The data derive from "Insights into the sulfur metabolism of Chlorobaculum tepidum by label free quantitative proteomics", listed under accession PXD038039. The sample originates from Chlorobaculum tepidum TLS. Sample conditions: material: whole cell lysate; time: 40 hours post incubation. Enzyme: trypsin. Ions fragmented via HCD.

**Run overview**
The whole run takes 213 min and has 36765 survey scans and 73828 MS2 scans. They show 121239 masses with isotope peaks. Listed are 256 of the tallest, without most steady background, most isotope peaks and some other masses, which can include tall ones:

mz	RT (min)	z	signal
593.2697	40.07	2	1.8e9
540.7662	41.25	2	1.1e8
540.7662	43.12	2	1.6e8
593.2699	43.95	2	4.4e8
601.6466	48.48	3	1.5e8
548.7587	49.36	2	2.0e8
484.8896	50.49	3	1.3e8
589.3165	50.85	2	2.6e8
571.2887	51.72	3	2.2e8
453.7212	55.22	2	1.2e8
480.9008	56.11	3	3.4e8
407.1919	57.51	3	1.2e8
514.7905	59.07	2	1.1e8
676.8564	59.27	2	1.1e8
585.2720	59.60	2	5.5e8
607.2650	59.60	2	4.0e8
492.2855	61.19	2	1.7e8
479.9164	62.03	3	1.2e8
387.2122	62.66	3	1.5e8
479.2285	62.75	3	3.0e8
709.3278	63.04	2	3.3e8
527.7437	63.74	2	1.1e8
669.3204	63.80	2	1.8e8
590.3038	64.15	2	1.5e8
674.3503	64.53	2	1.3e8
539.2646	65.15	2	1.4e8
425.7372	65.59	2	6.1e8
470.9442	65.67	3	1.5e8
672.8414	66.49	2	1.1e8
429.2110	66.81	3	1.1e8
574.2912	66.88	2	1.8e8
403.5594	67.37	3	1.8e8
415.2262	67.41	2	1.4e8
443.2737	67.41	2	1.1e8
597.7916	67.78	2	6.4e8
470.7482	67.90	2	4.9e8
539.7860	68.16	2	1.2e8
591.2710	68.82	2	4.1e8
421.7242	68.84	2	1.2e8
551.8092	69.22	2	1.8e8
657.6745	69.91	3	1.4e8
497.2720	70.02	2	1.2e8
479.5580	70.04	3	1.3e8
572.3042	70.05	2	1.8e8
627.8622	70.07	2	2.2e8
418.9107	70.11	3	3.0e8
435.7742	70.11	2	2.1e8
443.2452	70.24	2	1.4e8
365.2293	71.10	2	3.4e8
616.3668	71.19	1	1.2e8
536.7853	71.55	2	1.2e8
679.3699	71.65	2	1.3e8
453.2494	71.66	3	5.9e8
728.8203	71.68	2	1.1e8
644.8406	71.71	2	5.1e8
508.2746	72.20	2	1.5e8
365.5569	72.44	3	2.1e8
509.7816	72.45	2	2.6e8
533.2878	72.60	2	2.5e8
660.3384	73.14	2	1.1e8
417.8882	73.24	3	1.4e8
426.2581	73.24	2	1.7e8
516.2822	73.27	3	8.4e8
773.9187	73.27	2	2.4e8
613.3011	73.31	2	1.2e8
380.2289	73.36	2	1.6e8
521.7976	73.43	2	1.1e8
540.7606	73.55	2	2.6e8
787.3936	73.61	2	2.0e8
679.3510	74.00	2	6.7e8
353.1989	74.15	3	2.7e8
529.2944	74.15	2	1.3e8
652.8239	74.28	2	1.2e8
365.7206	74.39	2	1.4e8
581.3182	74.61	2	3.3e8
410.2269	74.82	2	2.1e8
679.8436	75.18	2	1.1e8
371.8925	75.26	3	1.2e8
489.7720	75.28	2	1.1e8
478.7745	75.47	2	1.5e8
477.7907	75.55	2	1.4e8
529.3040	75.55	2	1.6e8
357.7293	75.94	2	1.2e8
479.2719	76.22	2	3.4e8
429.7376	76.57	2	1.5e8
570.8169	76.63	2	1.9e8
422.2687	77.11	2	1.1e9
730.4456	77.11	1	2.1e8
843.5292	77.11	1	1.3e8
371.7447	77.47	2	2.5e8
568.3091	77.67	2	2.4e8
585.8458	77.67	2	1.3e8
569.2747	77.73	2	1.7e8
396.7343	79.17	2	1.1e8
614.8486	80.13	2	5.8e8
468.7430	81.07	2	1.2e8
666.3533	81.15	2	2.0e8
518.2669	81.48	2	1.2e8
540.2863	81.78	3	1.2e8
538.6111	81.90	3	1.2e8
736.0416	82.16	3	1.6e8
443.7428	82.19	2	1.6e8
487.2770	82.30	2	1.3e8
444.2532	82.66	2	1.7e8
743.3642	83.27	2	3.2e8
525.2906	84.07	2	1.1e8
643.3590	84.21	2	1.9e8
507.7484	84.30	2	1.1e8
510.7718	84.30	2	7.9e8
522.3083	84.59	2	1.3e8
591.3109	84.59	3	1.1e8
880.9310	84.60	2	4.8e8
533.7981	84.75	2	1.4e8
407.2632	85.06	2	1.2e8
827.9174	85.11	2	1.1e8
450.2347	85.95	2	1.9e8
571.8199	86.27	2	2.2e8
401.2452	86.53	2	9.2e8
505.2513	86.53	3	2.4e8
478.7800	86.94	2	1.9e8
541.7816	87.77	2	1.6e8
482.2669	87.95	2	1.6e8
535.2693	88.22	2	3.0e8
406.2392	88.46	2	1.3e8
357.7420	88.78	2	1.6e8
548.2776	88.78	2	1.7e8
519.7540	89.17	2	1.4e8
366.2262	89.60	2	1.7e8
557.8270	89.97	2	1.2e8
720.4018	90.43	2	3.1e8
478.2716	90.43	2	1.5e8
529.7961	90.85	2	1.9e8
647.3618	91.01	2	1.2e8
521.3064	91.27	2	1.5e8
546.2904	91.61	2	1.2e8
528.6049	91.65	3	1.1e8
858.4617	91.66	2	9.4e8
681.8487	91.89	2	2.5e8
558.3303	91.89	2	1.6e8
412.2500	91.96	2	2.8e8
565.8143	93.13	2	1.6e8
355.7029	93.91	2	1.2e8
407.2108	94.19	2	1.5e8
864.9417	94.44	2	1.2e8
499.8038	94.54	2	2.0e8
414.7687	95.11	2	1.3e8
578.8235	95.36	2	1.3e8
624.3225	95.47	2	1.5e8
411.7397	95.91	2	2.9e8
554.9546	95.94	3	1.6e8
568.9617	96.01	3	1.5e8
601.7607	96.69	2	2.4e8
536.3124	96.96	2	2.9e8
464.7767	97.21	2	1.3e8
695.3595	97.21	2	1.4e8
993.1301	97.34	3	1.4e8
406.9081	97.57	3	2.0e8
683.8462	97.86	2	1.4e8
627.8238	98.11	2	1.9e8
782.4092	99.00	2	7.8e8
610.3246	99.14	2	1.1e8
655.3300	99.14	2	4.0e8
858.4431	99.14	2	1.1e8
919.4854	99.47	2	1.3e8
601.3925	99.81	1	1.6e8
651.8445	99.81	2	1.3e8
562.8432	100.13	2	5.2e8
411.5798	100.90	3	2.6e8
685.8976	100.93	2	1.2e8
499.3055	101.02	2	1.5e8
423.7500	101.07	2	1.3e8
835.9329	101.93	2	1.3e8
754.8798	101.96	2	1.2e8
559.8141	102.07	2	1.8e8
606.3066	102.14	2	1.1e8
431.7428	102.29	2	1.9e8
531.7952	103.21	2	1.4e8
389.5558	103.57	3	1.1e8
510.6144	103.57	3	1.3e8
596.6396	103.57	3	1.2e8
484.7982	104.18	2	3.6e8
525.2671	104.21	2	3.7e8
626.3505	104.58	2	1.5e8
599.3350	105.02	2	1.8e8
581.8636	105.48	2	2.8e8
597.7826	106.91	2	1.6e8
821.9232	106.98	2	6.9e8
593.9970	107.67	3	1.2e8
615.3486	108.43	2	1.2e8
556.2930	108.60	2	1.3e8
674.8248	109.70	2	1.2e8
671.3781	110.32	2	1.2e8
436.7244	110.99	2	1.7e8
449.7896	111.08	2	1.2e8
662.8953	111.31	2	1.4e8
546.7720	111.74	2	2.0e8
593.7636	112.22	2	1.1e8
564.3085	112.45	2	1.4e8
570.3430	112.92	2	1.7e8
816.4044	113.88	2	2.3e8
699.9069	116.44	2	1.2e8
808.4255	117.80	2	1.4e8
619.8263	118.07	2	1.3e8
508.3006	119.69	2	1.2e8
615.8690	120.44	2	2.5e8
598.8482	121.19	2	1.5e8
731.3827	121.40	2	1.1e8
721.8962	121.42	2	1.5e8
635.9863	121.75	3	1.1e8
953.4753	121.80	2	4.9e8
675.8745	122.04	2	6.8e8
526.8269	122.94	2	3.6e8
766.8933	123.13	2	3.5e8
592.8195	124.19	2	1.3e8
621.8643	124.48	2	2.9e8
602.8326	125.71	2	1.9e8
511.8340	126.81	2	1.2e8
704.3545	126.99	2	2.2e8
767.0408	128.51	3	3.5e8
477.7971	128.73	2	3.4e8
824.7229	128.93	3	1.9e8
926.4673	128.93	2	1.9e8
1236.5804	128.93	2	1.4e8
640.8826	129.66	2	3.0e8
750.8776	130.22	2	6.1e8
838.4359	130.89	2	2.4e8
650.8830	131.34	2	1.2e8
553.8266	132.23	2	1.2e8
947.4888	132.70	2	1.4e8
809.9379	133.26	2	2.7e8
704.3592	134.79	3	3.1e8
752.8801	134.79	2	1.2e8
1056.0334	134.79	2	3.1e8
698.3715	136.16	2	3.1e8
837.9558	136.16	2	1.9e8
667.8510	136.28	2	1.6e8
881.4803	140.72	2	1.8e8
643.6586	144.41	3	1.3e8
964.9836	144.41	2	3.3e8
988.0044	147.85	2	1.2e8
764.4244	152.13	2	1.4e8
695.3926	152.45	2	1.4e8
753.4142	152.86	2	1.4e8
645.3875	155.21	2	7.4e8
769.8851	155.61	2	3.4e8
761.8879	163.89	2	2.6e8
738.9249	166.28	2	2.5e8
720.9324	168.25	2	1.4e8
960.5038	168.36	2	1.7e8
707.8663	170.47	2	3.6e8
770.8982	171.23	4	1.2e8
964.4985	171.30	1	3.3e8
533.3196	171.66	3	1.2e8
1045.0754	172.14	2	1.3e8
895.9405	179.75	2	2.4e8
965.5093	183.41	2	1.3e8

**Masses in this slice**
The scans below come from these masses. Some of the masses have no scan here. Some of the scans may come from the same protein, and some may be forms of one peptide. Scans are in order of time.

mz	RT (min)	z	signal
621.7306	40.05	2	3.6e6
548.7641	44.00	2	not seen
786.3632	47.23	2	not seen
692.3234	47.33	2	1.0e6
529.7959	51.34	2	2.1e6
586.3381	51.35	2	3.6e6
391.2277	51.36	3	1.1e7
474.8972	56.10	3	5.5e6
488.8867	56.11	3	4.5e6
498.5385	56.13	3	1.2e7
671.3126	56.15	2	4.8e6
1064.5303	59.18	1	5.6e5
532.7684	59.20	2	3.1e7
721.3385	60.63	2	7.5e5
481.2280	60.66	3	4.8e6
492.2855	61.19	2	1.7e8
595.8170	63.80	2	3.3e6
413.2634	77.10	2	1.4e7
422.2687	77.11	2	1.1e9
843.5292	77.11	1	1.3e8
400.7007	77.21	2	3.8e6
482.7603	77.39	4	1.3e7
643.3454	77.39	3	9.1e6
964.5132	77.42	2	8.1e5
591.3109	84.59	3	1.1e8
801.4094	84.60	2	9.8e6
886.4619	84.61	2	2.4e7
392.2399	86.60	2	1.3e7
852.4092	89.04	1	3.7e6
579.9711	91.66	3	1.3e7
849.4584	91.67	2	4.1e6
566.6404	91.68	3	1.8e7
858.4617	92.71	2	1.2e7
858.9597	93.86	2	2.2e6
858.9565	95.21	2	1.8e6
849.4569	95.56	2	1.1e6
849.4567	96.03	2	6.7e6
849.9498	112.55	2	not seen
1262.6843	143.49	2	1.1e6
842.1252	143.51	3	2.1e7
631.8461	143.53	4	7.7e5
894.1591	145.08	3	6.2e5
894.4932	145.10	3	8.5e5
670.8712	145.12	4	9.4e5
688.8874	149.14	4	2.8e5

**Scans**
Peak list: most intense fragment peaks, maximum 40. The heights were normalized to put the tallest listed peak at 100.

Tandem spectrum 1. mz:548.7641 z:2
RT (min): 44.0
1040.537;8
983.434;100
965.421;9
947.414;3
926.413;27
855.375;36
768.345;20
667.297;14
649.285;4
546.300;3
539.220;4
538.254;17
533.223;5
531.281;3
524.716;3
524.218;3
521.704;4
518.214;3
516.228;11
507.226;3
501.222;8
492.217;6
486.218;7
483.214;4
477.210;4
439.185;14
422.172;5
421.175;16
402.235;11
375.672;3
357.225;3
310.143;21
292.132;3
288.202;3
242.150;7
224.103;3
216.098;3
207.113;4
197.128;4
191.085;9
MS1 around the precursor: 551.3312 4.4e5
Peptide: IGASTEVEM(+31.99)K (confidence 0.90)
Protein: Chaperonin GroEL (groEL, Q8KF02)
What each peak is:
int. GAS	216.10
b(3)	242.15
y(2)-H2O	292.13
y(2)	310.14
y(6)-H2O++	375.67
y(3)-H2O	421.18
y(3)	439.19
y(9)-H2O++	483.21
y(9)++	492.22
y(4)	538.25
y(5)-H2O	649.29
y(5)	667.30
y(6)	768.35
y(7)	855.38
y(8)	926.41
y(9)-H2O	965.42
y(9)	983.43

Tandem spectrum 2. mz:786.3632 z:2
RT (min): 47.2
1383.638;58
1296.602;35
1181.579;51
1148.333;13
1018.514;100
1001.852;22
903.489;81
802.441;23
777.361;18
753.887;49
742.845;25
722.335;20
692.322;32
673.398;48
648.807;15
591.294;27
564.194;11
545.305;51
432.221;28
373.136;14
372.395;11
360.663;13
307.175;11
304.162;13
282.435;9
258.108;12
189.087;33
Peptide: STSDYDTEKLQER (confidence 0.99)
Protein: Chaperonin GroEL (groEL, Q8KF02)
What each peak is:
b(2)	189.09
b(3)-H2O	258.11
y(2)	304.16
b(4)-H2O	373.14
y(3)	432.22
y(4)	545.31
y(9)++	591.29
y(10)++	648.81
y(5)	673.40
y(11)++	692.32
y(12)++	742.85
precursor-H2O++	777.36
y(6)	802.44
y(7)	903.49
y(8)	1018.51
y(9)	1181.58
y(10)	1296.60
y(11)	1383.64

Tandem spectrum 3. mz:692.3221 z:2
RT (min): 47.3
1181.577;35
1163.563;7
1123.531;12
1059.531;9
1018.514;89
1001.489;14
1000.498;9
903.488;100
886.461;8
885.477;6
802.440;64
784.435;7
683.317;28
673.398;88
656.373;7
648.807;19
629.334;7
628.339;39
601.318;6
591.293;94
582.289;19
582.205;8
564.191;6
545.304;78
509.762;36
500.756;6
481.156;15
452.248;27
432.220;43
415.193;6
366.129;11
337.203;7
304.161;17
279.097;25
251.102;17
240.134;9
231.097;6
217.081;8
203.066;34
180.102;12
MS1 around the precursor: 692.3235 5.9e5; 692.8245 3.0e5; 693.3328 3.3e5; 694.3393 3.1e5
Compared with scan 2, the neutral mass is about 188.08 Da lighter. Shared peaks include scan 2's y(4), y(5), y(6), y(7), y(8), y(9), y(9)++ and y(10)++.
Peptide: SDYDTEKLQER (confidence 0.99)
Protein: Chaperonin GroEL (groEL, Q8KF02)
What each peak is:
b(2)	203.07
int. DT	217.08
int. TE	231.10
int. DY-CO	251.10
int. DY	279.10
y(2)	304.16
y(5)++	337.20
b(3)	366.13
y(3)-NH3	415.19
y(3)	432.22
y(7)++	452.25
b(4)	481.16
y(8)-H2O++	500.76
y(8)++	509.76
y(4)	545.30
b(5)-H2O	564.19
b(5)	582.21
y(9)-H2O++	582.29
y(9)++	591.29
y(10)++	648.81
y(5)-NH3	656.37
y(5)	673.40
precursor-H2O++	683.32
y(6)-H2O	784.44
y(6)	802.44
y(7)-H2O	885.48
y(7)-NH3	886.46
y(7)	903.49
y(8)-H2O	1000.50
y(8)-NH3	1001.49
y(8)	1018.51
y(9)-H2O	1163.56
y(9)	1181.58

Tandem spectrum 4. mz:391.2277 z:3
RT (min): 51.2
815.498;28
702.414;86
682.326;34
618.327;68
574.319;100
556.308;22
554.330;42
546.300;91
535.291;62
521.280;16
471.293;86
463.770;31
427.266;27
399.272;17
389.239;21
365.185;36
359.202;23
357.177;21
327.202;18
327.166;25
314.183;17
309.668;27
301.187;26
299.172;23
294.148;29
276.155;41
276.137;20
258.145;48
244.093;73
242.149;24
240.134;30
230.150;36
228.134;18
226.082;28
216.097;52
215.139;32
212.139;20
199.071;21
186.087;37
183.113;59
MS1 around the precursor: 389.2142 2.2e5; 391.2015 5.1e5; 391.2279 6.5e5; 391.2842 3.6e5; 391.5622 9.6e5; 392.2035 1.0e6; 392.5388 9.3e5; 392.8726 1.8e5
Peptide: INEIKGQIEK (confidence 0.99)
Protein: Chaperonin GroEL (groEL, Q8KF02)
What each peak is:
b(2)	228.13
y(2)-H2O	258.15
y(2)	276.16
int. GQI	299.17
int. KGQ	314.18
b(3)	357.18
y(3)	389.24
int. IKGQ	427.27
y(8)-H2O++	463.77
y(9)-NH3++	521.28
y(5)-H2O	556.31
y(5)	574.32
y(6)	702.41
y(7)	815.50

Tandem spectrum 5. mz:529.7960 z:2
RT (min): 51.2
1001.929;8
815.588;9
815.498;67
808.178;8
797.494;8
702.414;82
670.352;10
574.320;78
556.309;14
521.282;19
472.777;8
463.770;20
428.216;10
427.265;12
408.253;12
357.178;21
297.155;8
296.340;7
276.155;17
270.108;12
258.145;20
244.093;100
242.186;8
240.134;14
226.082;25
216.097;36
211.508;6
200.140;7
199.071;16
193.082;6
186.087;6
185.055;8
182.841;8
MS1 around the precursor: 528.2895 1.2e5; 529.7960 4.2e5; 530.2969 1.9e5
Relative to scan 4, this peptide measures about 113.08 Da lighter. The two peak together, so the shorter may have broken off the longer in the ion source. The peaks in common include that scan's y(2), y(5), y(6) and y(7). Moved by the same mass: that scan's b(3) to 244.09 (b(2) here).
Peptide: NEIKGQIEK (confidence 0.99)
Protein: Chaperonin GroEL (groEL, Q8KF02)
What each peak is:
int. GQ	186.09
a(2)	216.10
b(2)-H2O	226.08
int. IK	242.19
b(2)	244.09
y(2)-H2O	258.15
y(2)	276.16
b(3)	357.18
y(7)++	408.25
int. IKGQ	427.27
int. GQIE	428.22
y(8)-H2O++	463.77
y(8)++	472.78
precursor-NH3++	521.28
y(5)-H2O	556.31
y(5)	574.32
b(6)	670.35
y(6)	702.41
y(7)-H2O	797.49
y(7)	815.50

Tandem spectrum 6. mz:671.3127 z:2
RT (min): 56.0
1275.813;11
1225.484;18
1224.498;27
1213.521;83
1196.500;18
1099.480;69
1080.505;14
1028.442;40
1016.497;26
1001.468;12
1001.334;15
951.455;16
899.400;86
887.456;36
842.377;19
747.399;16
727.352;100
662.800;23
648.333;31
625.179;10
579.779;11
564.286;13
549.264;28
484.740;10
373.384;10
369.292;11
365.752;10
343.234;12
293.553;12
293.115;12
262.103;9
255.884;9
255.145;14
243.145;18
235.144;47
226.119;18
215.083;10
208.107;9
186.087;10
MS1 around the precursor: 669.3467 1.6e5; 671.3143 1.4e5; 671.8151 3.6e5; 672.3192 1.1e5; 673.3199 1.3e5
Peptide: KNAEGDYGFNAR (confidence 0.99)
Protein: Chaperonin GroEL (groEL, Q8KF02)
What each peak is:
int. NA	186.09
b(2)-NH3	226.12
b(2)	243.15
y(5)	564.29
precursor-NH3++	662.80
y(6)	727.35
y(7)	842.38
y(8)	899.40
y(9)	1028.44
y(10)	1099.48
y(11)-NH3	1196.50
y(11)	1213.52

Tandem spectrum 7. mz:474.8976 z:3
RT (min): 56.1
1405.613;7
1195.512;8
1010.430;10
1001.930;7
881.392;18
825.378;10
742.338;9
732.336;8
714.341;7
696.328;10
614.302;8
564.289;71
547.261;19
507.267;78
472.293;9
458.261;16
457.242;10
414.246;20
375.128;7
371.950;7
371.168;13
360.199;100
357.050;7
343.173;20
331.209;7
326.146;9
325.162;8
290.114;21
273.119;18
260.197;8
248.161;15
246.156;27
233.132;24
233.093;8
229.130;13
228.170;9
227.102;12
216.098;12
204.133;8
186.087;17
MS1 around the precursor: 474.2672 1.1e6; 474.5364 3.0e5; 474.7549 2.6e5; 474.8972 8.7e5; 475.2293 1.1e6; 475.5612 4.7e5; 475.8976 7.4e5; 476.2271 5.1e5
Peptide: VKNAEGD(-18.01)YGFNAR (confidence 0.75)
Protein: Chaperonin GroEL (groEL, Q8KF02), if the peptide is right
What each peak is:
int. NA	186.09
b(2)	228.17
y(2)-NH3	229.13
y(2)	246.16
y(3)-NH3	343.17
y(3)	360.20
int. GD(-18.01)YG	375.13
y(4)	507.27
y(5)-NH3	547.26
y(5)	564.29
b(7)	696.33
y(8)	881.39
y(9)	1010.43
y(11)	1195.51

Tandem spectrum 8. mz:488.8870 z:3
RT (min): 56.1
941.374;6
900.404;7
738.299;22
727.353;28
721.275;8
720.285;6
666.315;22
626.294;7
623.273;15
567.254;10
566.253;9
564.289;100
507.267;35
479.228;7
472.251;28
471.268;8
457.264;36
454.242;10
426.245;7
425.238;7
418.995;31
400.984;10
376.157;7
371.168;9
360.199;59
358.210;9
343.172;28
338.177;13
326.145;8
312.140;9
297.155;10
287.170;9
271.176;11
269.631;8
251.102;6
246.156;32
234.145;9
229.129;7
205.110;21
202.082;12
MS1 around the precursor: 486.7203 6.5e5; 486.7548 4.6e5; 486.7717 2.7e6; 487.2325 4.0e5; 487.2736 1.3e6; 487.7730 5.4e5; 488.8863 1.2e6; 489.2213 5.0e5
Peptide: VKNAEGDYGFNAR with an aluminium ion in place of three protons (+23.958 Da); the site is not settled (confidence 0.90)
Protein: Chaperonin GroEL (groEL, Q8KF02)
What each peak is:
y(2)-NH3	229.13
y(2)	246.16
b(6)++	312.14
y(3)-NH3	343.17
y(3)	360.20
y(4)	507.27
y(5)	564.29
b(5)	566.25
b(6)	623.27
b(7)-H2O	720.29
b(7)-NH3	721.28
y(6)	727.35
b(7)	738.30

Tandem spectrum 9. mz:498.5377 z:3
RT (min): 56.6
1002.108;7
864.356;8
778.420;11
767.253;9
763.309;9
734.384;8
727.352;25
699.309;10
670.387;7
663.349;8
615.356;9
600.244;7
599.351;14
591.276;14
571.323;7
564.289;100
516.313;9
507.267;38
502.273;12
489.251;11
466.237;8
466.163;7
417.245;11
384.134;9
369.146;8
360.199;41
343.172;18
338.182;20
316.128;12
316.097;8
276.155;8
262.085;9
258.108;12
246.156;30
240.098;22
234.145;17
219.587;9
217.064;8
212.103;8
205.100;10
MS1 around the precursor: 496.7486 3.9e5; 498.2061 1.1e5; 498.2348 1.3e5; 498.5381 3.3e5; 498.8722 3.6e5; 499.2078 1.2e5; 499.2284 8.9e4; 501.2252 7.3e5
Peptide: VKNAEGDYGFNAR with an iron(III) ion in place of three protons (+52.911 Da); the site is not settled (confidence 0.40)
Protein: Chaperonin GroEL (groEL, Q8KF02), if the peptide is right
What each peak is:
y(2)	246.16
y(3)-NH3	343.17
y(3)	360.20
b(7)++	384.13
y(4)	507.27
y(5)	564.29
y(6)	727.35
b(7)	767.25

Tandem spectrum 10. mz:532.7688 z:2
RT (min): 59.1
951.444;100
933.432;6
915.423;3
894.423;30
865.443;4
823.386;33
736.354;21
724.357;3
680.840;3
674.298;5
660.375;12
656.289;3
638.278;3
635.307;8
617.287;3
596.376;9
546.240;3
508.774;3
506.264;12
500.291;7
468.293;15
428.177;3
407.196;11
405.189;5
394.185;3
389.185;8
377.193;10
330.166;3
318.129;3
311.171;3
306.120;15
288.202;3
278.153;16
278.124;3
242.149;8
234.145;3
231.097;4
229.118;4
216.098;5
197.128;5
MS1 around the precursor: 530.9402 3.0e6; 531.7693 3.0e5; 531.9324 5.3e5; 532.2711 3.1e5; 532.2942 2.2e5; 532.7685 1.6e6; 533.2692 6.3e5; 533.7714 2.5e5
Compared with scan 1, the neutral mass is about 31.99 Da lighter. Recurring here: scan 1's b(3). Moved by the same mass: that scan's y(2) to 278.15, y(3) to 407.20, y(4) to 506.26, y(5) to 635.31, y(6) to 736.35.
Peptide: IGASTEVEMK (confidence 0.99)
Protein: Chaperonin GroEL (groEL, Q8KF02)
What each peak is:
int. GAS	216.10
int. EV	229.12
int. TE	231.10
b(3)	242.15
y(2)	278.15
b(4)-H2O	311.17
int. STE	318.13
int. TEV	330.17
y(3)-H2O	389.19
y(3)	407.20
y(4)	506.26
y(5)	635.31
y(6)	736.35
y(7)	823.39
y(8)	894.42
y(9)-H2O	933.43
y(9)	951.44

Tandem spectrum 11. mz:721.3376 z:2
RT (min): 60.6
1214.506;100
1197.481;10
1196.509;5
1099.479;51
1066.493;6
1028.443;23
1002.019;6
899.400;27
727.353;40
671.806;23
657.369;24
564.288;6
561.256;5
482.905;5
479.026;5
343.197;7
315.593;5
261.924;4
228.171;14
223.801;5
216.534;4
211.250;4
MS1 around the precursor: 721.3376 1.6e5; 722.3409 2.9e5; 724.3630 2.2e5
Against scan 6, this peptide measures about 100.05 Da heavier. The peaks in common include that scan's y(5), y(6), y(8), y(9) and y(10). Moved by the same mass: scan 6's b(2) to 343.20 (b(3) here).
Peptide: VKN(+0.98)AEGDYGFNAR (confidence 0.99)
Protein: Chaperonin GroEL (groEL, Q8KF02)
What each peak is:
b(2)	228.17
b(3)	343.20
y(5)	564.29
y(12)++	671.81
y(6)	727.35
y(8)	899.40
y(9)	1028.44
y(10)	1099.48
y(11)-NH3	1197.48
y(11)	1214.51

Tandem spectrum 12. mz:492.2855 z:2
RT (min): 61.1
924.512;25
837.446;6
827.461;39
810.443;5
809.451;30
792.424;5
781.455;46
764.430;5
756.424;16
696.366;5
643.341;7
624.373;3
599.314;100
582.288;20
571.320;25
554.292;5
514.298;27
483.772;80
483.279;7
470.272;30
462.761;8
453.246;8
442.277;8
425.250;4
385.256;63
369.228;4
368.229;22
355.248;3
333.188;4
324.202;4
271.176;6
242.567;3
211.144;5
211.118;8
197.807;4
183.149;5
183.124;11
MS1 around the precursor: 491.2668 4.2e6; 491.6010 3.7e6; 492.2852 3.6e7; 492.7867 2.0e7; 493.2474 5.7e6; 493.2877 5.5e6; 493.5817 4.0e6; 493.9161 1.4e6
Peptide: RALEEPLR (confidence 0.99)
Protein: Chaperonin GroEL (groEL, Q8KF02)
What each peak is:
int. PL-CO	183.15
b(2)-NH3	211.12
int. PL	211.14
y(2)-NH3	271.18
b(3)-NH3	324.20
y(3)-NH3	368.23
y(3)	385.26
a(4)	442.28
b(4)-NH3	453.25
b(4)	470.27
precursor-H2O++	483.28
precursor-NH3++	483.77
y(4)	514.30
a(5)	571.32
b(5)-NH3	582.29
b(5)	599.31
y(5)	643.34
b(6)	696.37
y(6)	756.42
a(7)	781.46
b(7)-NH3	792.42
b(7)	809.45
y(7)-NH3	810.44
y(7)	827.46

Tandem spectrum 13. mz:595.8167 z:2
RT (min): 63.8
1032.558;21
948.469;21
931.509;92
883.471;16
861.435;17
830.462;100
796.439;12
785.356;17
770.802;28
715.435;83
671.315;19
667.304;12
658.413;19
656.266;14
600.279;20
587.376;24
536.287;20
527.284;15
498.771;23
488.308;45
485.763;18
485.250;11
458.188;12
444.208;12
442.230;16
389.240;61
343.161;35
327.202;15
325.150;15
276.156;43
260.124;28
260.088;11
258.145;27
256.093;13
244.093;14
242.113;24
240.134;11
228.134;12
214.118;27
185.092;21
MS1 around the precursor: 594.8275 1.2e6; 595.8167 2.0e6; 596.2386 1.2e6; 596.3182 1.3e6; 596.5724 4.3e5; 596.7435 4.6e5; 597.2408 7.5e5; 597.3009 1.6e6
Peptide: TGTTDGAVVLEK (confidence 0.99)
Protein: Chaperonin GroEL (groEL, Q8KF02)
What each peak is:
int. GAV	228.13
b(3)-H2O	242.11
int. DGA	244.09
y(2)-H2O	258.15
b(3)	260.12
y(2)	276.16
int. GAVV	327.20
b(4)-H2O	343.16
y(3)	389.24
b(5)-H2O	458.19
y(4)	488.31
y(11)-H2O++	536.29
y(5)	587.38
y(6)	658.41
y(7)	715.44
y(8)	830.46
y(9)	931.51
y(10)	1032.56

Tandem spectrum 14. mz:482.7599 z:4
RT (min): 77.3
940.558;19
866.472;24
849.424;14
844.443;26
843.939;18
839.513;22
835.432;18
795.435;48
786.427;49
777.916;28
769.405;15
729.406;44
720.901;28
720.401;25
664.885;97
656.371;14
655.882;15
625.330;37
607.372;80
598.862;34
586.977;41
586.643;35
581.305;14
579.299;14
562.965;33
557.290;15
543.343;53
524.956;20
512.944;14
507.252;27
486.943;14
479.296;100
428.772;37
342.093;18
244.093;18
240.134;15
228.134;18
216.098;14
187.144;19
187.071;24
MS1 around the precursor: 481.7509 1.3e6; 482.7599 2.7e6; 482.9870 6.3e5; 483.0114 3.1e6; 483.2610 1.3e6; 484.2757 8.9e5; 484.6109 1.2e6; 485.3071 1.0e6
Peptide: AVADNEDQKTGIEIIRR (confidence 0.99)
Protein: Chaperonin GroEL (groEL, Q8KF02)
What each peak is:
int. AD	187.07
int. NE-CO	216.10
int. NE	244.09
y(7)++	428.77
y(8)++	479.30
y(9)++	543.34
y(14)+++	562.97
y(15)+++	586.64
y(15)+++ isotope	586.98
y(10)-NH3++	598.86
y(10)++	607.37
y(11)-H2O++	655.88
y(11)-NH3++	656.37
y(11)++	664.89
y(12)-H2O++	720.40
y(12)-H2O++ isotope	720.90
y(12)++	729.41
y(13)-NH3++	777.92
y(13)++	786.43
y(14)-NH3++	835.43
y(7)-NH3	839.51
y(14)++	843.94
y(14)++ isotope	844.44
y(8)-NH3	940.56
Likely also present: VAGITSVYR/2 at m/z 483.27, with b(3) 228.13, y(5) 625.33, y(7) 795.44, y(8) 866.47

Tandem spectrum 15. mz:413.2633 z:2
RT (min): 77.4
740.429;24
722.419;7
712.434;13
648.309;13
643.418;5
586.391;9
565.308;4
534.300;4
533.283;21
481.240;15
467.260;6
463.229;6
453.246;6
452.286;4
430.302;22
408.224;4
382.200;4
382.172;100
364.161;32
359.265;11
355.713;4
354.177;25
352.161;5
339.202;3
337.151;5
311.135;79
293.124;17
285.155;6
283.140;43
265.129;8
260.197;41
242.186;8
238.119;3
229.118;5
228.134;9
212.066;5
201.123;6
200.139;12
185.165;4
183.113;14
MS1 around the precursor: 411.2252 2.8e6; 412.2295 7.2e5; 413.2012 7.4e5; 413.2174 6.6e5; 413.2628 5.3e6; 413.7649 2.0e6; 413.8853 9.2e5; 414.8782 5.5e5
Peptide: LS(-18.01)GGVAVLK (confidence 0.90)
Protein: Chaperonin GroEL (groEL, Q8KF02)
What each peak is:
b(2)	183.11
y(2)-H2O	242.19
y(2)	260.20
y(3)	359.27
y(4)	430.30
b(6)	467.26
y(6)	586.39
y(7)	643.42
y(8)	712.43

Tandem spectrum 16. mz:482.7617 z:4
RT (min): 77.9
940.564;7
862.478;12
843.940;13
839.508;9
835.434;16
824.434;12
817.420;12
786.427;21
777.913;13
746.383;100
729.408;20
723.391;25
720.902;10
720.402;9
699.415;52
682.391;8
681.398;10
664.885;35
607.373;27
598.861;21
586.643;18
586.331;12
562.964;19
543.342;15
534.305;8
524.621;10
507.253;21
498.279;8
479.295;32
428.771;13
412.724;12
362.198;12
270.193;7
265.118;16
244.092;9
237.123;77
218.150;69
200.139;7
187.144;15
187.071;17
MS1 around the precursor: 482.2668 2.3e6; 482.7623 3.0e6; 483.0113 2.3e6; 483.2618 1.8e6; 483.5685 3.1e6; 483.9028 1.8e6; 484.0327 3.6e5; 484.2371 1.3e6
Same precursor as scan 14. Recurring here: that scan's y(9)++, y(10)++, y(11)++, y(12)++, y(13)++, y(14)++, y(14)+++ and y(15)+++.
Peptide: AVADNEDQKTGIEIIRR (confidence 0.99)
Protein: Chaperonin GroEL (groEL, Q8KF02)
What each peak is:
y(7)++	428.77
y(8)++	479.30
y(13)+++	524.62
y(9)++	543.34
y(14)+++	562.96
y(15)+++	586.64
y(10)-NH3++	598.86
y(10)++	607.37
y(11)++	664.89
y(12)-H2O++	720.40
y(12)-H2O++ isotope	720.90
y(12)++	729.41
y(13)-NH3++	777.91
y(13)++	786.43
y(14)-NH3++	835.43
y(7)-NH3	839.51
y(14)++	843.94
y(8)-NH3	940.56

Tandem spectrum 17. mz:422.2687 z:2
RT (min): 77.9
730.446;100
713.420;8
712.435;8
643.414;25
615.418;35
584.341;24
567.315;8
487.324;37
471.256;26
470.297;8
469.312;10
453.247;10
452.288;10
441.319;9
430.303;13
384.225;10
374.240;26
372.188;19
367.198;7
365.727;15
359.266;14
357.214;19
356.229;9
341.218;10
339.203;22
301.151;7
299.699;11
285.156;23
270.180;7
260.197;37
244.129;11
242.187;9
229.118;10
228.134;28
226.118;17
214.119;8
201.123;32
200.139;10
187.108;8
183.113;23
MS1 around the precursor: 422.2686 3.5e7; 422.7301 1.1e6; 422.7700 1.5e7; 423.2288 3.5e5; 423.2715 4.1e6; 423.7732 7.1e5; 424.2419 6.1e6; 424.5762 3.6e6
Compared with scan 15, the neutral mass is about 18.01 Da heavier. The peaks in common include that scan's y(2), y(3), y(4) and y(7). Shifted by that mass: scan 15's b(2) to 201.12, y(8) to 730.45.
Peptide: LSGGVAVLK (confidence 0.85); or LSGVGAVLK (confidence 0.15)
Two adjacent residues could be the other way round.
Protein: Chaperonin GroEL (groEL, Q8KF02)
What each peak is (top candidate):
b(2)-H2O	183.11
b(2)	201.12
int. GGV	214.12
int. GVA	228.13
y(2)-H2O	242.19
y(2)	260.20
int. VAV	270.18
int. GGVA	285.16
int. SGGV	301.15
y(8)-NH3++	357.21
y(3)	359.27
y(8)++	365.73
y(4)	430.30
b(7)	584.34
y(7)	643.41
y(8)-H2O	712.44
y(8)-NH3	713.42
y(8)	730.45

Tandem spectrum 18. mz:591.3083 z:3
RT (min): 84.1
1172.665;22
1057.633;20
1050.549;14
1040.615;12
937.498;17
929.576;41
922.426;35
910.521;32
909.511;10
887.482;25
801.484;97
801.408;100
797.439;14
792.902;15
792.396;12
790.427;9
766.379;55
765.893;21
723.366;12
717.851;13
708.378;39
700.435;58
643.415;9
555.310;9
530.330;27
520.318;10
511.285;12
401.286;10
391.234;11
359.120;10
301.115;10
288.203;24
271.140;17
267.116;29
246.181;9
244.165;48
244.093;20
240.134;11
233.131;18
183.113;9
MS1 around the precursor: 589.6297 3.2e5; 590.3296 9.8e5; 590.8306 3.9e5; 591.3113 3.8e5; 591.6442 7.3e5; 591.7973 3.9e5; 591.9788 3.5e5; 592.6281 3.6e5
Peptide: AVADNEDQKTGIEIIR (confidence 0.99)
Protein: Chaperonin GroEL (groEL, Q8KF02)
What each peak is:
int. NE	244.09
y(2)	288.20
int. ADN	301.12
int. DNE	359.12
y(3)	401.29
y(9)-H2O++	520.32
y(4)	530.33
y(5)	643.42
y(6)	700.44
y(12)++	708.38
y(13)++	765.89
y(14)-H2O++	792.40
y(14)-NH3++	792.90
y(14)++	801.41
y(7)	801.48
y(8)	929.58
y(9)-NH3	1040.62
y(9)	1057.63
y(10)	1172.67

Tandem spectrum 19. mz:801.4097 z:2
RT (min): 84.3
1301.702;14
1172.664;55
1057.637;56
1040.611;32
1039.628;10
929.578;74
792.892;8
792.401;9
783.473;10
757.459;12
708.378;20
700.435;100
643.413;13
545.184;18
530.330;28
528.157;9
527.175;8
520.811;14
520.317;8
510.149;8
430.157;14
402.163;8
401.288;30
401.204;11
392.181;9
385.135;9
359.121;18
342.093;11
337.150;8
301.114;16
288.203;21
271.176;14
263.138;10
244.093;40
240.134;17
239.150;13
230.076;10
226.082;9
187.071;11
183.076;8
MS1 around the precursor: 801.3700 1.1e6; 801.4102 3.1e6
Relative to scan 18, the neutral mass is about 170.10 Da lighter. The two peak together, so the shorter may have broken off the longer in the ion source. Recurring here: scan 18's y(3), y(4), y(5), y(6), y(8), y(9), y(10) and y(12)++.
Peptide: ADNEDQKTGIEIIR (confidence 0.99)
Protein: Chaperonin GroEL (groEL, Q8KF02)
What each peak is:
b(2)	187.07
int. NE-H2O	226.08
int. DN	230.08
int. NE	244.09
y(2)-NH3	271.18
y(2)	288.20
b(3)	301.11
int. DNE	359.12
int. TGIE	401.20
y(3)	401.29
a(4)	402.16
b(4)	430.16
y(9)-H2O++	520.32
y(9)-NH3++	520.81
b(5)-H2O	527.18
b(5)-NH3	528.16
y(4)	530.33
b(5)	545.18
y(5)	643.41
y(6)	700.44
y(12)++	708.38
y(7)-H2O	783.47
precursor-H2O++	792.40
precursor-NH3++	792.89
y(8)	929.58
y(9)-H2O	1039.63
y(9)-NH3	1040.61
y(9)	1057.64
y(10)	1172.66
y(11)	1301.70

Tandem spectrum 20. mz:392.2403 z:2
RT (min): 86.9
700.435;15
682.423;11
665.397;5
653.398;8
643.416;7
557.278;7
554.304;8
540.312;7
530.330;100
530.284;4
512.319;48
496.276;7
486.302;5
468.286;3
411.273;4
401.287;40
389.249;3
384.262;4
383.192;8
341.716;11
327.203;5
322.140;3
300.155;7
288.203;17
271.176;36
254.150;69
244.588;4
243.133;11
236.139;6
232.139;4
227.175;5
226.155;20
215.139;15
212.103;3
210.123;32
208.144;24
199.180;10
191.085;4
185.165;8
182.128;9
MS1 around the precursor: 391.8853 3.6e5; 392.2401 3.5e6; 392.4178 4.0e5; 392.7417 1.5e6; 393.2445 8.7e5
Against scan 19, this peptide measures about 818.34 Da lighter. The peaks in common include scan 19's y(2), y(3), y(4), y(5) and y(6).
Peptide: T(-18.01)GIEIIR (confidence 0.85)
Protein: Chaperonin GroEL (groEL, Q8KF02)
What each peak is:
int. II-CO	199.18
int. IE-CO	215.14
a(3)	226.16
int. II	227.18
b(3)-H2O	236.14
int. IE	243.13
b(3)	254.15
y(2)-NH3	271.18
y(2)	288.20
int. GIE	300.16
y(6)-H2O++	341.72
b(4)	383.19
y(3)-NH3	384.26
y(3)	401.29
b(5)	496.28
y(4)-H2O	512.32
y(4)	530.33
y(5)	643.42
y(6)-H2O	682.42
y(6)	700.44

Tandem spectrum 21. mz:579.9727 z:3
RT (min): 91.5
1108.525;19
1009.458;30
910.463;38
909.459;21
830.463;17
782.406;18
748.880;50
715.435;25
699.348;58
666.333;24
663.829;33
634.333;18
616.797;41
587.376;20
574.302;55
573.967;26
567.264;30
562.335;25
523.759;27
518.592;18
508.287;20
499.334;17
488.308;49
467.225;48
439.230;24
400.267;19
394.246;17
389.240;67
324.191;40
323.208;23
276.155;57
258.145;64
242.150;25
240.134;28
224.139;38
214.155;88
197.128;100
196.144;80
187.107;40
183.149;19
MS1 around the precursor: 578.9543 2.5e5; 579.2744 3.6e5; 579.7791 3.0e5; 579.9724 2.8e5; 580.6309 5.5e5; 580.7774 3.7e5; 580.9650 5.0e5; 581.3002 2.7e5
Relative to scan 13, this peptide measures about 547.28 Da heavier. Recurring here: that scan's y(2), y(3), y(4), y(5) and y(7).
Peptide: QIVANTGTTDGAVVLEK and a sodium ion in place of a proton (+21.982 Da), position not fixed by the fragments (confidence 0.90)
Protein: Chaperonin GroEL (groEL, Q8KF02)
What each peak is:
a(2)	214.16
b(2)-H2O	224.14
b(2)	242.15
y(2)-H2O	258.15
y(2)	276.16
b(3)-H2O	323.21
b(3)-NH3	324.19
y(3)	389.24
b(4)-H2O	394.25
y(4)	488.31
b(5)-H2O	508.29
precursor-H2O+++	573.97
y(5)	587.38
y(13)++	663.83
y(14)++	699.35
y(7)	715.44
y(15)++	748.88

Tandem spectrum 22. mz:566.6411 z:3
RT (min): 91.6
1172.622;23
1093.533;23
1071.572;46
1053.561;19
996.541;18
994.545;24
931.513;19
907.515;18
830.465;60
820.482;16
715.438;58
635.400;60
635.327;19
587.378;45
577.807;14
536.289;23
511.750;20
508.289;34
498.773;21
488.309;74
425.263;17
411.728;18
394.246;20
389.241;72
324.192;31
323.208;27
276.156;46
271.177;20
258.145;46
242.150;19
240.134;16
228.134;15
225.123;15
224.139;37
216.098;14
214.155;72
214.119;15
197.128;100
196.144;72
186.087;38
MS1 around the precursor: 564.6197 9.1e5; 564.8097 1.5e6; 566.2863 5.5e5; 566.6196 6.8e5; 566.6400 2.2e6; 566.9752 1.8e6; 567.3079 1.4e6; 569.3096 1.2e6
Compared with scan 21, this peptide measures about 39.99 Da lighter. Recurring here: scan 21's b(2), y(2), y(3), y(4), y(5) and y(7).
Peptide: QIVANTGT(-18.01)TDGAVVLEK (confidence 0.85)
Protein: Chaperonin GroEL (groEL, Q8KF02)
What each peak is:
int. AN	186.09
a(2)	214.16
int. NT	216.10
b(2)-H2O	224.14
b(2)-NH3	225.12
int. GAV	228.13
b(2)	242.15
y(2)-H2O	258.15
y(2)	276.16
b(3)-H2O	323.21
b(3)-NH3	324.19
y(3)	389.24
b(4)-H2O	394.25
y(4)	488.31
y(10)-H2O++	498.77
b(5)-H2O	508.29
y(11)++	536.29
y(12)-H2O++	577.81
y(5)	587.38
y(13)-NH3++	635.33
y(7)	715.44
y(8)	830.47
y(9)	931.51
y(10)-H2O	996.54
y(11)-H2O	1053.56
y(11)	1071.57
b(12)-H2O	1093.53
y(12)	1172.62

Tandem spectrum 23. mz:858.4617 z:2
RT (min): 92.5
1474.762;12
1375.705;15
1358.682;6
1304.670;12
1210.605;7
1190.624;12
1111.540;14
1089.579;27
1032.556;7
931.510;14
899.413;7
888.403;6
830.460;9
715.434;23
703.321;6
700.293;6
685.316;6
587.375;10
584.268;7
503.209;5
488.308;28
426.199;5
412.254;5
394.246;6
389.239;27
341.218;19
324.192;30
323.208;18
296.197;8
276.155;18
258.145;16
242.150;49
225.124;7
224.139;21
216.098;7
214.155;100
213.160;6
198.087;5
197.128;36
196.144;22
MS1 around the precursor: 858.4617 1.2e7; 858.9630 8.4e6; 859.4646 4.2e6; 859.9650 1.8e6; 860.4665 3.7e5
Relative to scan 22, the neutral mass is about 18.01 Da heavier. Shared peaks include scan 22's b(2), y(2), y(3), y(4), y(5), y(7), y(8) and y(9). Moved by the same mass: scan 22's y(11) to 1089.58, y(12) to 1190.62.
Peptide: QIVANTGTTDGAVVLEK (confidence 0.99)
Protein: Chaperonin GroEL (groEL, Q8KF02)
What each peak is:
int. NT-H2O	198.09
int. IV	213.16
a(2)	214.16
int. NT	216.10
b(2)-H2O	224.14
b(2)-NH3	225.12
b(2)	242.15
y(2)-H2O	258.15
y(2)	276.16
b(3)-H2O	323.21
b(3)-NH3	324.19
b(3)	341.22
y(3)	389.24
b(4)-H2O	394.25
b(4)	412.25
y(4)	488.31
y(5)	587.38
y(7)	715.43
y(8)	830.46
y(9)	931.51
y(10)	1032.56
y(11)	1089.58
b(12)-H2O	1111.54
y(12)	1190.62
b(13)-H2O	1210.61
y(13)	1304.67
y(14)-NH3	1358.68
y(14)	1375.71
y(15)	1474.76

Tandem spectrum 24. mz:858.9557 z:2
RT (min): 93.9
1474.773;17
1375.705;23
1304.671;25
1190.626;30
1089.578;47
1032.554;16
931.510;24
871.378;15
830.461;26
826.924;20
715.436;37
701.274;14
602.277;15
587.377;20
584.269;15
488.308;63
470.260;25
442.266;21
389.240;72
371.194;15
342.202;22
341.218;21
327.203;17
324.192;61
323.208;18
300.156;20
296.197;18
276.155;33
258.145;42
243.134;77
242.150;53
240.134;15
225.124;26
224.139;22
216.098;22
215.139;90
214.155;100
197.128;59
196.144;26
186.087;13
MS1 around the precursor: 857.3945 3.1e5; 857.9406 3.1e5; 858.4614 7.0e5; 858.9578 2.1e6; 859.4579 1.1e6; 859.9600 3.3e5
Peptide: QIVANTGTTDGAVVLEK at M+1 (confidence 0.50); or Q(+0.98)IVANTGTTDGAVVLEK (confidence 0.35)
The 1 Da shift has two readings: isotope or deamidation.
Protein: Chaperonin GroEL (groEL, Q8KF02)
What each peak is (top candidate):
int. AN	186.09
a(2)	214.16
int. LE-CO	215.14
int. NT	216.10
b(2)-H2O	224.14
b(2)-NH3	225.12
b(2)	242.15
int. LE	243.13
y(2)-H2O	258.15
y(2)	276.16
b(3)-H2O	323.21
b(3)-NH3	324.19
int. GAVV	327.20
b(3)	341.22
int. VLE	342.20
y(3)	389.24
y(4)	488.31
y(5)	587.38
y(7)	715.44
y(8)	830.46
y(9)	931.51
y(10)	1032.55
y(11)	1089.58
y(12)	1190.63
y(13)	1304.67
y(14)	1375.71
y(15)	1474.77

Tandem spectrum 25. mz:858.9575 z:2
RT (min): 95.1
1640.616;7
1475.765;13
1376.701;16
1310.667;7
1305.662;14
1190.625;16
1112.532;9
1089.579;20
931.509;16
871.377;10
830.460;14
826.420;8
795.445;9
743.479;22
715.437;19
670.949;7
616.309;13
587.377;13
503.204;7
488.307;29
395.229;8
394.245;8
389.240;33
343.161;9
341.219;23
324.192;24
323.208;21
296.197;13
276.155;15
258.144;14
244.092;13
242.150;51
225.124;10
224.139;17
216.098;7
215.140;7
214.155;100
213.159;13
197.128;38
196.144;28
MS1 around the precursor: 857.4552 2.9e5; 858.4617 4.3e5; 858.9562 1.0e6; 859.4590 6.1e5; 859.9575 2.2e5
Compared with scan 23, this peptide measures about 0.99 Da heavier. Recurring here: that scan's y(3), y(4), y(5), y(7), y(8), y(9), y(11) and y(12). Moved by the same mass: that scan's y(13) to 1305.66, y(14) to 1376.70, y(15) to 1475.77.
Peptide: QIVAN(+0.98)TGTTDGAVVLEK (confidence 0.99)
Protein: Chaperonin GroEL (groEL, Q8KF02)
What each peak is:
int. IV	213.16
a(2)	214.16
b(2)-H2O	224.14
b(2)-NH3	225.12
b(2)	242.15
int. DGA	244.09
y(2)-H2O	258.14
y(2)	276.16
b(3)-H2O	323.21
b(3)-NH3	324.19
b(3)	341.22
int. DGAV	343.16
y(3)	389.24
b(4)-H2O	394.25
b(4)-NH3	395.23
y(4)	488.31
y(5)	587.38
y(7)	715.44
y(8)	830.46
y(9)	931.51
y(11)	1089.58
b(12)-H2O	1112.53
y(12)	1190.63
y(13)	1305.66
b(14)-H2O	1310.67
y(14)	1376.70
y(15)	1475.77

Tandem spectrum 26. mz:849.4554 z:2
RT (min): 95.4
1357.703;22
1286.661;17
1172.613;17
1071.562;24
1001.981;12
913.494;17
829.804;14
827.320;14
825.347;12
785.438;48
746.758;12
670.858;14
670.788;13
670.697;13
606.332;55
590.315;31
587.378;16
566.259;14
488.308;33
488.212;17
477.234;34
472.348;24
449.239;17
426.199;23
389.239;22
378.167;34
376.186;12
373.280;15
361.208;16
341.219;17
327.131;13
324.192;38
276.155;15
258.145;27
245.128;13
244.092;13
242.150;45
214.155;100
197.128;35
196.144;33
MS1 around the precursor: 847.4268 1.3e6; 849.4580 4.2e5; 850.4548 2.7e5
Peptide: QIVANTGTTD(-18.01)GAVVLEK (confidence 0.40); or QIVANTGTT(-18.01)DGAVVLEK (confidence 0.40)
Too few site-determining ions to place the modification firmly.
Protein: Chaperonin GroEL (groEL, Q8KF02)
What each peak is (top candidate):
a(2)	214.16
b(2)	242.15
y(2)-H2O	258.15
y(2)	276.16
b(3)-NH3	324.19
int. TD(-18.01)GA	327.13
b(3)	341.22
y(3)	389.24
y(4)	488.31
y(5)	587.38
y(16)++	785.44
y(9)	913.49
y(11)	1071.56
y(12)	1172.61
y(13)	1286.66
y(14)	1357.70

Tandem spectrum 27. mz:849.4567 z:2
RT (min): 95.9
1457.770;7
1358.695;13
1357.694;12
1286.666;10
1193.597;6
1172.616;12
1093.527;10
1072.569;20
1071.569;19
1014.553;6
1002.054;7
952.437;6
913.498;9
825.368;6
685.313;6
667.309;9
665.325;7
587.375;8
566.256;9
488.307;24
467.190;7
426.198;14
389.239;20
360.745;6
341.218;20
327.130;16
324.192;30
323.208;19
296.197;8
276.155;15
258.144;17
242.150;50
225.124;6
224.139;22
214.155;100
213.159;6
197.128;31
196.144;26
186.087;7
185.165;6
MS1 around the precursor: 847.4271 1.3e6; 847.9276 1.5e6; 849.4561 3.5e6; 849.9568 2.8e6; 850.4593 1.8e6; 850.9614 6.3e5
Peptide: QIVANTGTTD(-18.01)GAVVLEK (confidence 0.40); or QIVANTGTT(-18.01)DGAVVLEK (confidence 0.40)
Too few site-determining ions to place the modification firmly.
Protein: Chaperonin GroEL (groEL, Q8KF02)
What each peak is (top candidate):
int. IV-CO	185.17
int. AN	186.09
int. IV	213.16
a(2)	214.16
b(2)-H2O	224.14
b(2)-NH3	225.12
b(2)	242.15
y(2)-H2O	258.14
y(2)	276.16
b(3)-H2O	323.21
b(3)-NH3	324.19
int. TD(-18.01)GA	327.13
b(3)	341.22
y(3)	389.24
y(4)	488.31
y(5)	587.38
y(9)	913.50
y(10)	1014.55
y(11)	1071.57
y(11) isotope	1072.57
b(12)-H2O	1093.53
y(12)	1172.62
y(13)	1286.67
y(14)	1357.69
y(14) isotope	1358.70

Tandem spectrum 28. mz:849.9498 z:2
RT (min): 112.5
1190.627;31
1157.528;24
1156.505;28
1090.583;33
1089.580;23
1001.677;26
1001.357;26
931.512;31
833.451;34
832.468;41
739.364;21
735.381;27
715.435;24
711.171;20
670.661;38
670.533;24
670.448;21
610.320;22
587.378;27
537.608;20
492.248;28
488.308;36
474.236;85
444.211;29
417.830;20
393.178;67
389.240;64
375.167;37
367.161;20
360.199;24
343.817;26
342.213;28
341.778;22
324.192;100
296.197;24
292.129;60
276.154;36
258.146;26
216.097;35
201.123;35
Relative to scan 23, the neutral mass is about 17.02 Da lighter. The peaks in common include that scan's y(2), y(3), y(4), y(5), y(7), y(9), y(11) and y(12). Shifted by that mass: scan 23's b(3) to 324.19.
Peptide: (-17.03)-QIVANTGTTDGAVVLEK (confidence 0.99)
Protein: Chaperonin GroEL (groEL, Q8KF02)
What each peak is:
y(2)-H2O	258.15
y(2)	276.15
a(3)	296.20
b(3)	324.19
y(3)	389.24
y(4)	488.31
b(5)-NH3	492.25
y(5)	587.38
b(6)	610.32
y(7)	715.44
y(9)	931.51
y(11)	1089.58
y(12)	1190.63

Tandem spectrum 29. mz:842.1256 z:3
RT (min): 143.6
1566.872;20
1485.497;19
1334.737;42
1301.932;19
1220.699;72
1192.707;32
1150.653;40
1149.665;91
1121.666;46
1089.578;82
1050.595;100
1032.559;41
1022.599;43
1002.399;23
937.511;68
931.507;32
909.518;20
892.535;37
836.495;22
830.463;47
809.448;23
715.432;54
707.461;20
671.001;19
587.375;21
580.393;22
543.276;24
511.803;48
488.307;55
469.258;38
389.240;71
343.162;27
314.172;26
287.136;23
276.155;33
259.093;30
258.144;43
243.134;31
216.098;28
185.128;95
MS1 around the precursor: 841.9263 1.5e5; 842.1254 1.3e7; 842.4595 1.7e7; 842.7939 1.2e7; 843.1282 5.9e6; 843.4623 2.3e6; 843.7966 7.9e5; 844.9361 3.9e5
Compared with scan 23, this peptide measures about 808.45 Da heavier. Recurring here: that scan's y(3), y(4), y(5), y(7), y(8), y(9), y(10) and y(11). Shifted by that mass: scan 23's b(2) to 1050.60 (b(9) here), b(3) to 1149.67 (b(10) here), b(4) to 1220.70 (b(11) here).
Peptide: ALEEPLRQIVANTGTTDGAVVLEK (confidence 0.99)
Protein: Chaperonin GroEL (groEL, Q8KF02)
What each peak is:
b(2)	185.13
int. NT	216.10
int. LE	243.13
y(2)-H2O	258.14
int. EE	259.09
y(2)	276.16
int. ANT	287.14
b(3)	314.17
int. DGAV	343.16
y(3)	389.24
b(8)++	469.26
y(4)	488.31
y(5)	587.38
y(7)	715.43
b(7)	809.45
y(8)	830.46
a(8)	909.52
y(9)	931.51
b(8)	937.51
a(9)	1022.60
y(10)	1032.56
b(9)	1050.60
y(11)	1089.58
a(10)	1121.67
b(10)	1149.67
a(11)	1192.71
b(11)	1220.70
b(12)	1334.74

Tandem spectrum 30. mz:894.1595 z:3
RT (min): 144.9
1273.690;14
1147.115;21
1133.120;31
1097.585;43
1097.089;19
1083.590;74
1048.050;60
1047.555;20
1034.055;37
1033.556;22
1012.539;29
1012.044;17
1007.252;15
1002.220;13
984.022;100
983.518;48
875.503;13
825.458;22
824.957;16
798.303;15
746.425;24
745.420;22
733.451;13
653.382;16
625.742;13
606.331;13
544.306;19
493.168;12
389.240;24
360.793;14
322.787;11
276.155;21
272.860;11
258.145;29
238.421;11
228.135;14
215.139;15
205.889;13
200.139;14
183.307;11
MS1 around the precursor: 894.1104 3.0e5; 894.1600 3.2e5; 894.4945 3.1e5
Peptide: RALEEPLRQIVANTGTTDGAVVLEK (confidence 0.90)
Protein: Chaperonin GroEL (groEL, Q8KF02)
What each peak is:
int. GAV	228.14
y(2)-H2O	258.15
y(2)	276.16
y(3)	389.24
b(11)++	653.38
b(15)++	824.96
b(15)++ isotope	825.46
b(18)++	983.52
b(18)++ isotope	984.02
b(19)++	1012.04
b(19)++ isotope	1012.54
b(20)++	1047.56
b(21)++	1097.09
y(21)-NH3++	1097.59

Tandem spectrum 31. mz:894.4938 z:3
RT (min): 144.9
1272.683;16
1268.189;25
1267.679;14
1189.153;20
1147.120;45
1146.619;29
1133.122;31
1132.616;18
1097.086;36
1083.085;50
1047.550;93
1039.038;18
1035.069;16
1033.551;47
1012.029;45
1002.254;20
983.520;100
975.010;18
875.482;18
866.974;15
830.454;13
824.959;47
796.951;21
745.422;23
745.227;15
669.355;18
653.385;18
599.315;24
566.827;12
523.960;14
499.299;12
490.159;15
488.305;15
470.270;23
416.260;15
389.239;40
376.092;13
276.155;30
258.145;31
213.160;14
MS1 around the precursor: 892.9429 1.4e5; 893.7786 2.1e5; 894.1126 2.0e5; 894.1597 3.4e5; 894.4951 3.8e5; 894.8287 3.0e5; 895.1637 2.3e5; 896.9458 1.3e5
Peptide: RALEEPLRQIVANTGTTDGAVVLEK at M+1 (confidence 0.99)
Protein: Chaperonin GroEL (groEL, Q8KF02)
What each peak is:
int. IV	213.16
y(2)-H2O	258.15
y(2)	276.16
y(3)	389.24
b(4)	470.27
y(4)	488.31
b(5)	599.32
b(11)++	653.39
b(15)++	824.96
y(8)	830.45
b(16)-NH3++	866.97
b(16)++	875.48
b(18)-NH3++	975.01
b(18)++	983.52
b(19)++	1012.03
b(20)-NH3++	1039.04
b(20)++	1047.55
b(21)++	1097.09
b(22)++	1146.62
b(22)++ isotope	1147.12
b(24)++	1267.68
b(24)++ isotope	1268.19

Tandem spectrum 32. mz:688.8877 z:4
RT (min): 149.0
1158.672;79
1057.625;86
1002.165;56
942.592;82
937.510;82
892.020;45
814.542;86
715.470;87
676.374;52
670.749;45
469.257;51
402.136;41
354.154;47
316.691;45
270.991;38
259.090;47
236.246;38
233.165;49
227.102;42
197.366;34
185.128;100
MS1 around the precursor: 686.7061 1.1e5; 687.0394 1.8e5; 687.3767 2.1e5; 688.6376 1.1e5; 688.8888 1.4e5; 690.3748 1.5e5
Peptide: ALEEPLRQIVANTGTTDGAVVLEKVK at M+1 (confidence 0.90)
Protein: Chaperonin GroEL (groEL, Q8KF02)
What each peak is:
b(2)	185.13
int. EP	227.10
int. EE	259.09
b(8)++	469.26
y(6)	715.47
y(7)	814.54
b(8)	937.51
y(9)	942.59
y(10)	1057.63
y(11)	1158.67

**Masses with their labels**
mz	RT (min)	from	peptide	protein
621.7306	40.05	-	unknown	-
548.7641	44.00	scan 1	IGASTEVEM(+31.99)K	groEL
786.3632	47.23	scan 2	STSDYDTEKLQER	groEL
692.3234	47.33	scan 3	SDYDTEKLQER	groEL
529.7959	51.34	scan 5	NEIKGQIEK	groEL
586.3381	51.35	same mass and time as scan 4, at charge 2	INEIKGQIEK	groEL
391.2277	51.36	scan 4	INEIKGQIEK	groEL
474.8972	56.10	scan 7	VKNAEGD(-18.01)YGFNAR (uncertain)	groEL, if the peptide is right
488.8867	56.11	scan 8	VKNAEGDYGFNAR with an aluminium ion in place of three protons (+23.958 Da) (unlocalised)	groEL
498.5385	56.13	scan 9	VKNAEGDYGFNAR plus an iron(III) ion in place of three protons (+52.911 Da), site not determined (only a guess)	groEL, if the peptide is right
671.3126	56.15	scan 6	KNAEGDYGFNAR	groEL
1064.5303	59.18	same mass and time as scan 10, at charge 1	IGASTEVEMK	groEL
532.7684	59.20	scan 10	IGASTEVEMK	groEL
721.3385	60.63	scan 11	VKN(+0.98)AEGDYGFNAR	groEL
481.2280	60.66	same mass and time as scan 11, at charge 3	VKN(+0.98)AEGDYGFNAR	groEL
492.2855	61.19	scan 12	RALEEPLR	groEL
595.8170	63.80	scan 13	TGTTDGAVVLEK	groEL
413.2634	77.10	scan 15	LS(-18.01)GGVAVLK	groEL
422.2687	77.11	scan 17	LSGGVAVLK	groEL
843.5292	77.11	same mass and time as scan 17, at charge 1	LSGGVAVLK	groEL
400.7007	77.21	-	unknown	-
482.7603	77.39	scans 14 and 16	AVADNEDQKTGIEIIRR	groEL
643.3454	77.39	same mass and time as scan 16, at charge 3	AVADNEDQKTGIEIIRR	groEL
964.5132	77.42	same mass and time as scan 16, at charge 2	AVADNEDQKTGIEIIRR	groEL
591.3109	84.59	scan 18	AVADNEDQKTGIEIIR	groEL
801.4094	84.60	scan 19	ADNEDQKTGIEIIR	groEL
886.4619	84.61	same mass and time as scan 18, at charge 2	AVADNEDQKTGIEIIR	groEL
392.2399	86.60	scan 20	T(-18.01)GIEIIR	groEL
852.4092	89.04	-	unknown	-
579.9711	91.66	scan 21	QIVANTGTTDGAVVLEK plus a sodium ion in place of a proton (+21.982 Da), site not determined	groEL
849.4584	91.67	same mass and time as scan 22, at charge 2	QIVANTGT(-18.01)TDGAVVLEK	groEL
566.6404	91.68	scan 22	QIVANTGT(-18.01)TDGAVVLEK	groEL
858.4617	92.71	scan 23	QIVANTGTTDGAVVLEK	groEL
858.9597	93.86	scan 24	QIVANTGTTDGAVVLEK at M+1 (uncertain)	groEL
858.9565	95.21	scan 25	QIVAN(+0.98)TGTTDGAVVLEK	groEL
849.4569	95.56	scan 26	QIVANTGTTD(-18.01)GAVVLEK (site uncertain)	groEL
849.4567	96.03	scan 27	QIVANTGTTD(-18.01)GAVVLEK (site uncertain)	groEL
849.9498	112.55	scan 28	(-17.03)-QIVANTGTTDGAVVLEK	groEL
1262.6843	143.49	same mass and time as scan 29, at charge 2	ALEEPLRQIVANTGTTDGAVVLEK	groEL
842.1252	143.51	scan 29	ALEEPLRQIVANTGTTDGAVVLEK	groEL
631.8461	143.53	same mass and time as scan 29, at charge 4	ALEEPLRQIVANTGTTDGAVVLEK	groEL
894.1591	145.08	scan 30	RALEEPLRQIVANTGTTDGAVVLEK	groEL
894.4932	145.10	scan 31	RALEEPLRQIVANTGTTDGAVVLEK at M+1	groEL
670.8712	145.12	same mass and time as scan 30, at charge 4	RALEEPLRQIVANTGTTDGAVVLEK	groEL
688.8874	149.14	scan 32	ALEEPLRQIVANTGTTDGAVVLEKVK at M+1	groEL

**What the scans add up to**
- Scans 1, 2, 3, 4, 5, 6, 8, 10, 11, 12, 13, 14, 15, 16, 17, 18, 19, 20, 21, 22, 23, 24, 25, 26, 27, 28, 29, 30, 31 and 32: 18 peptides of Chaperonin GroEL (groEL, Q8KF02). These scans cover residues 346-368, 372-390 and 429-482 of its 545 residues. Scans 7 and 9 may belong here too.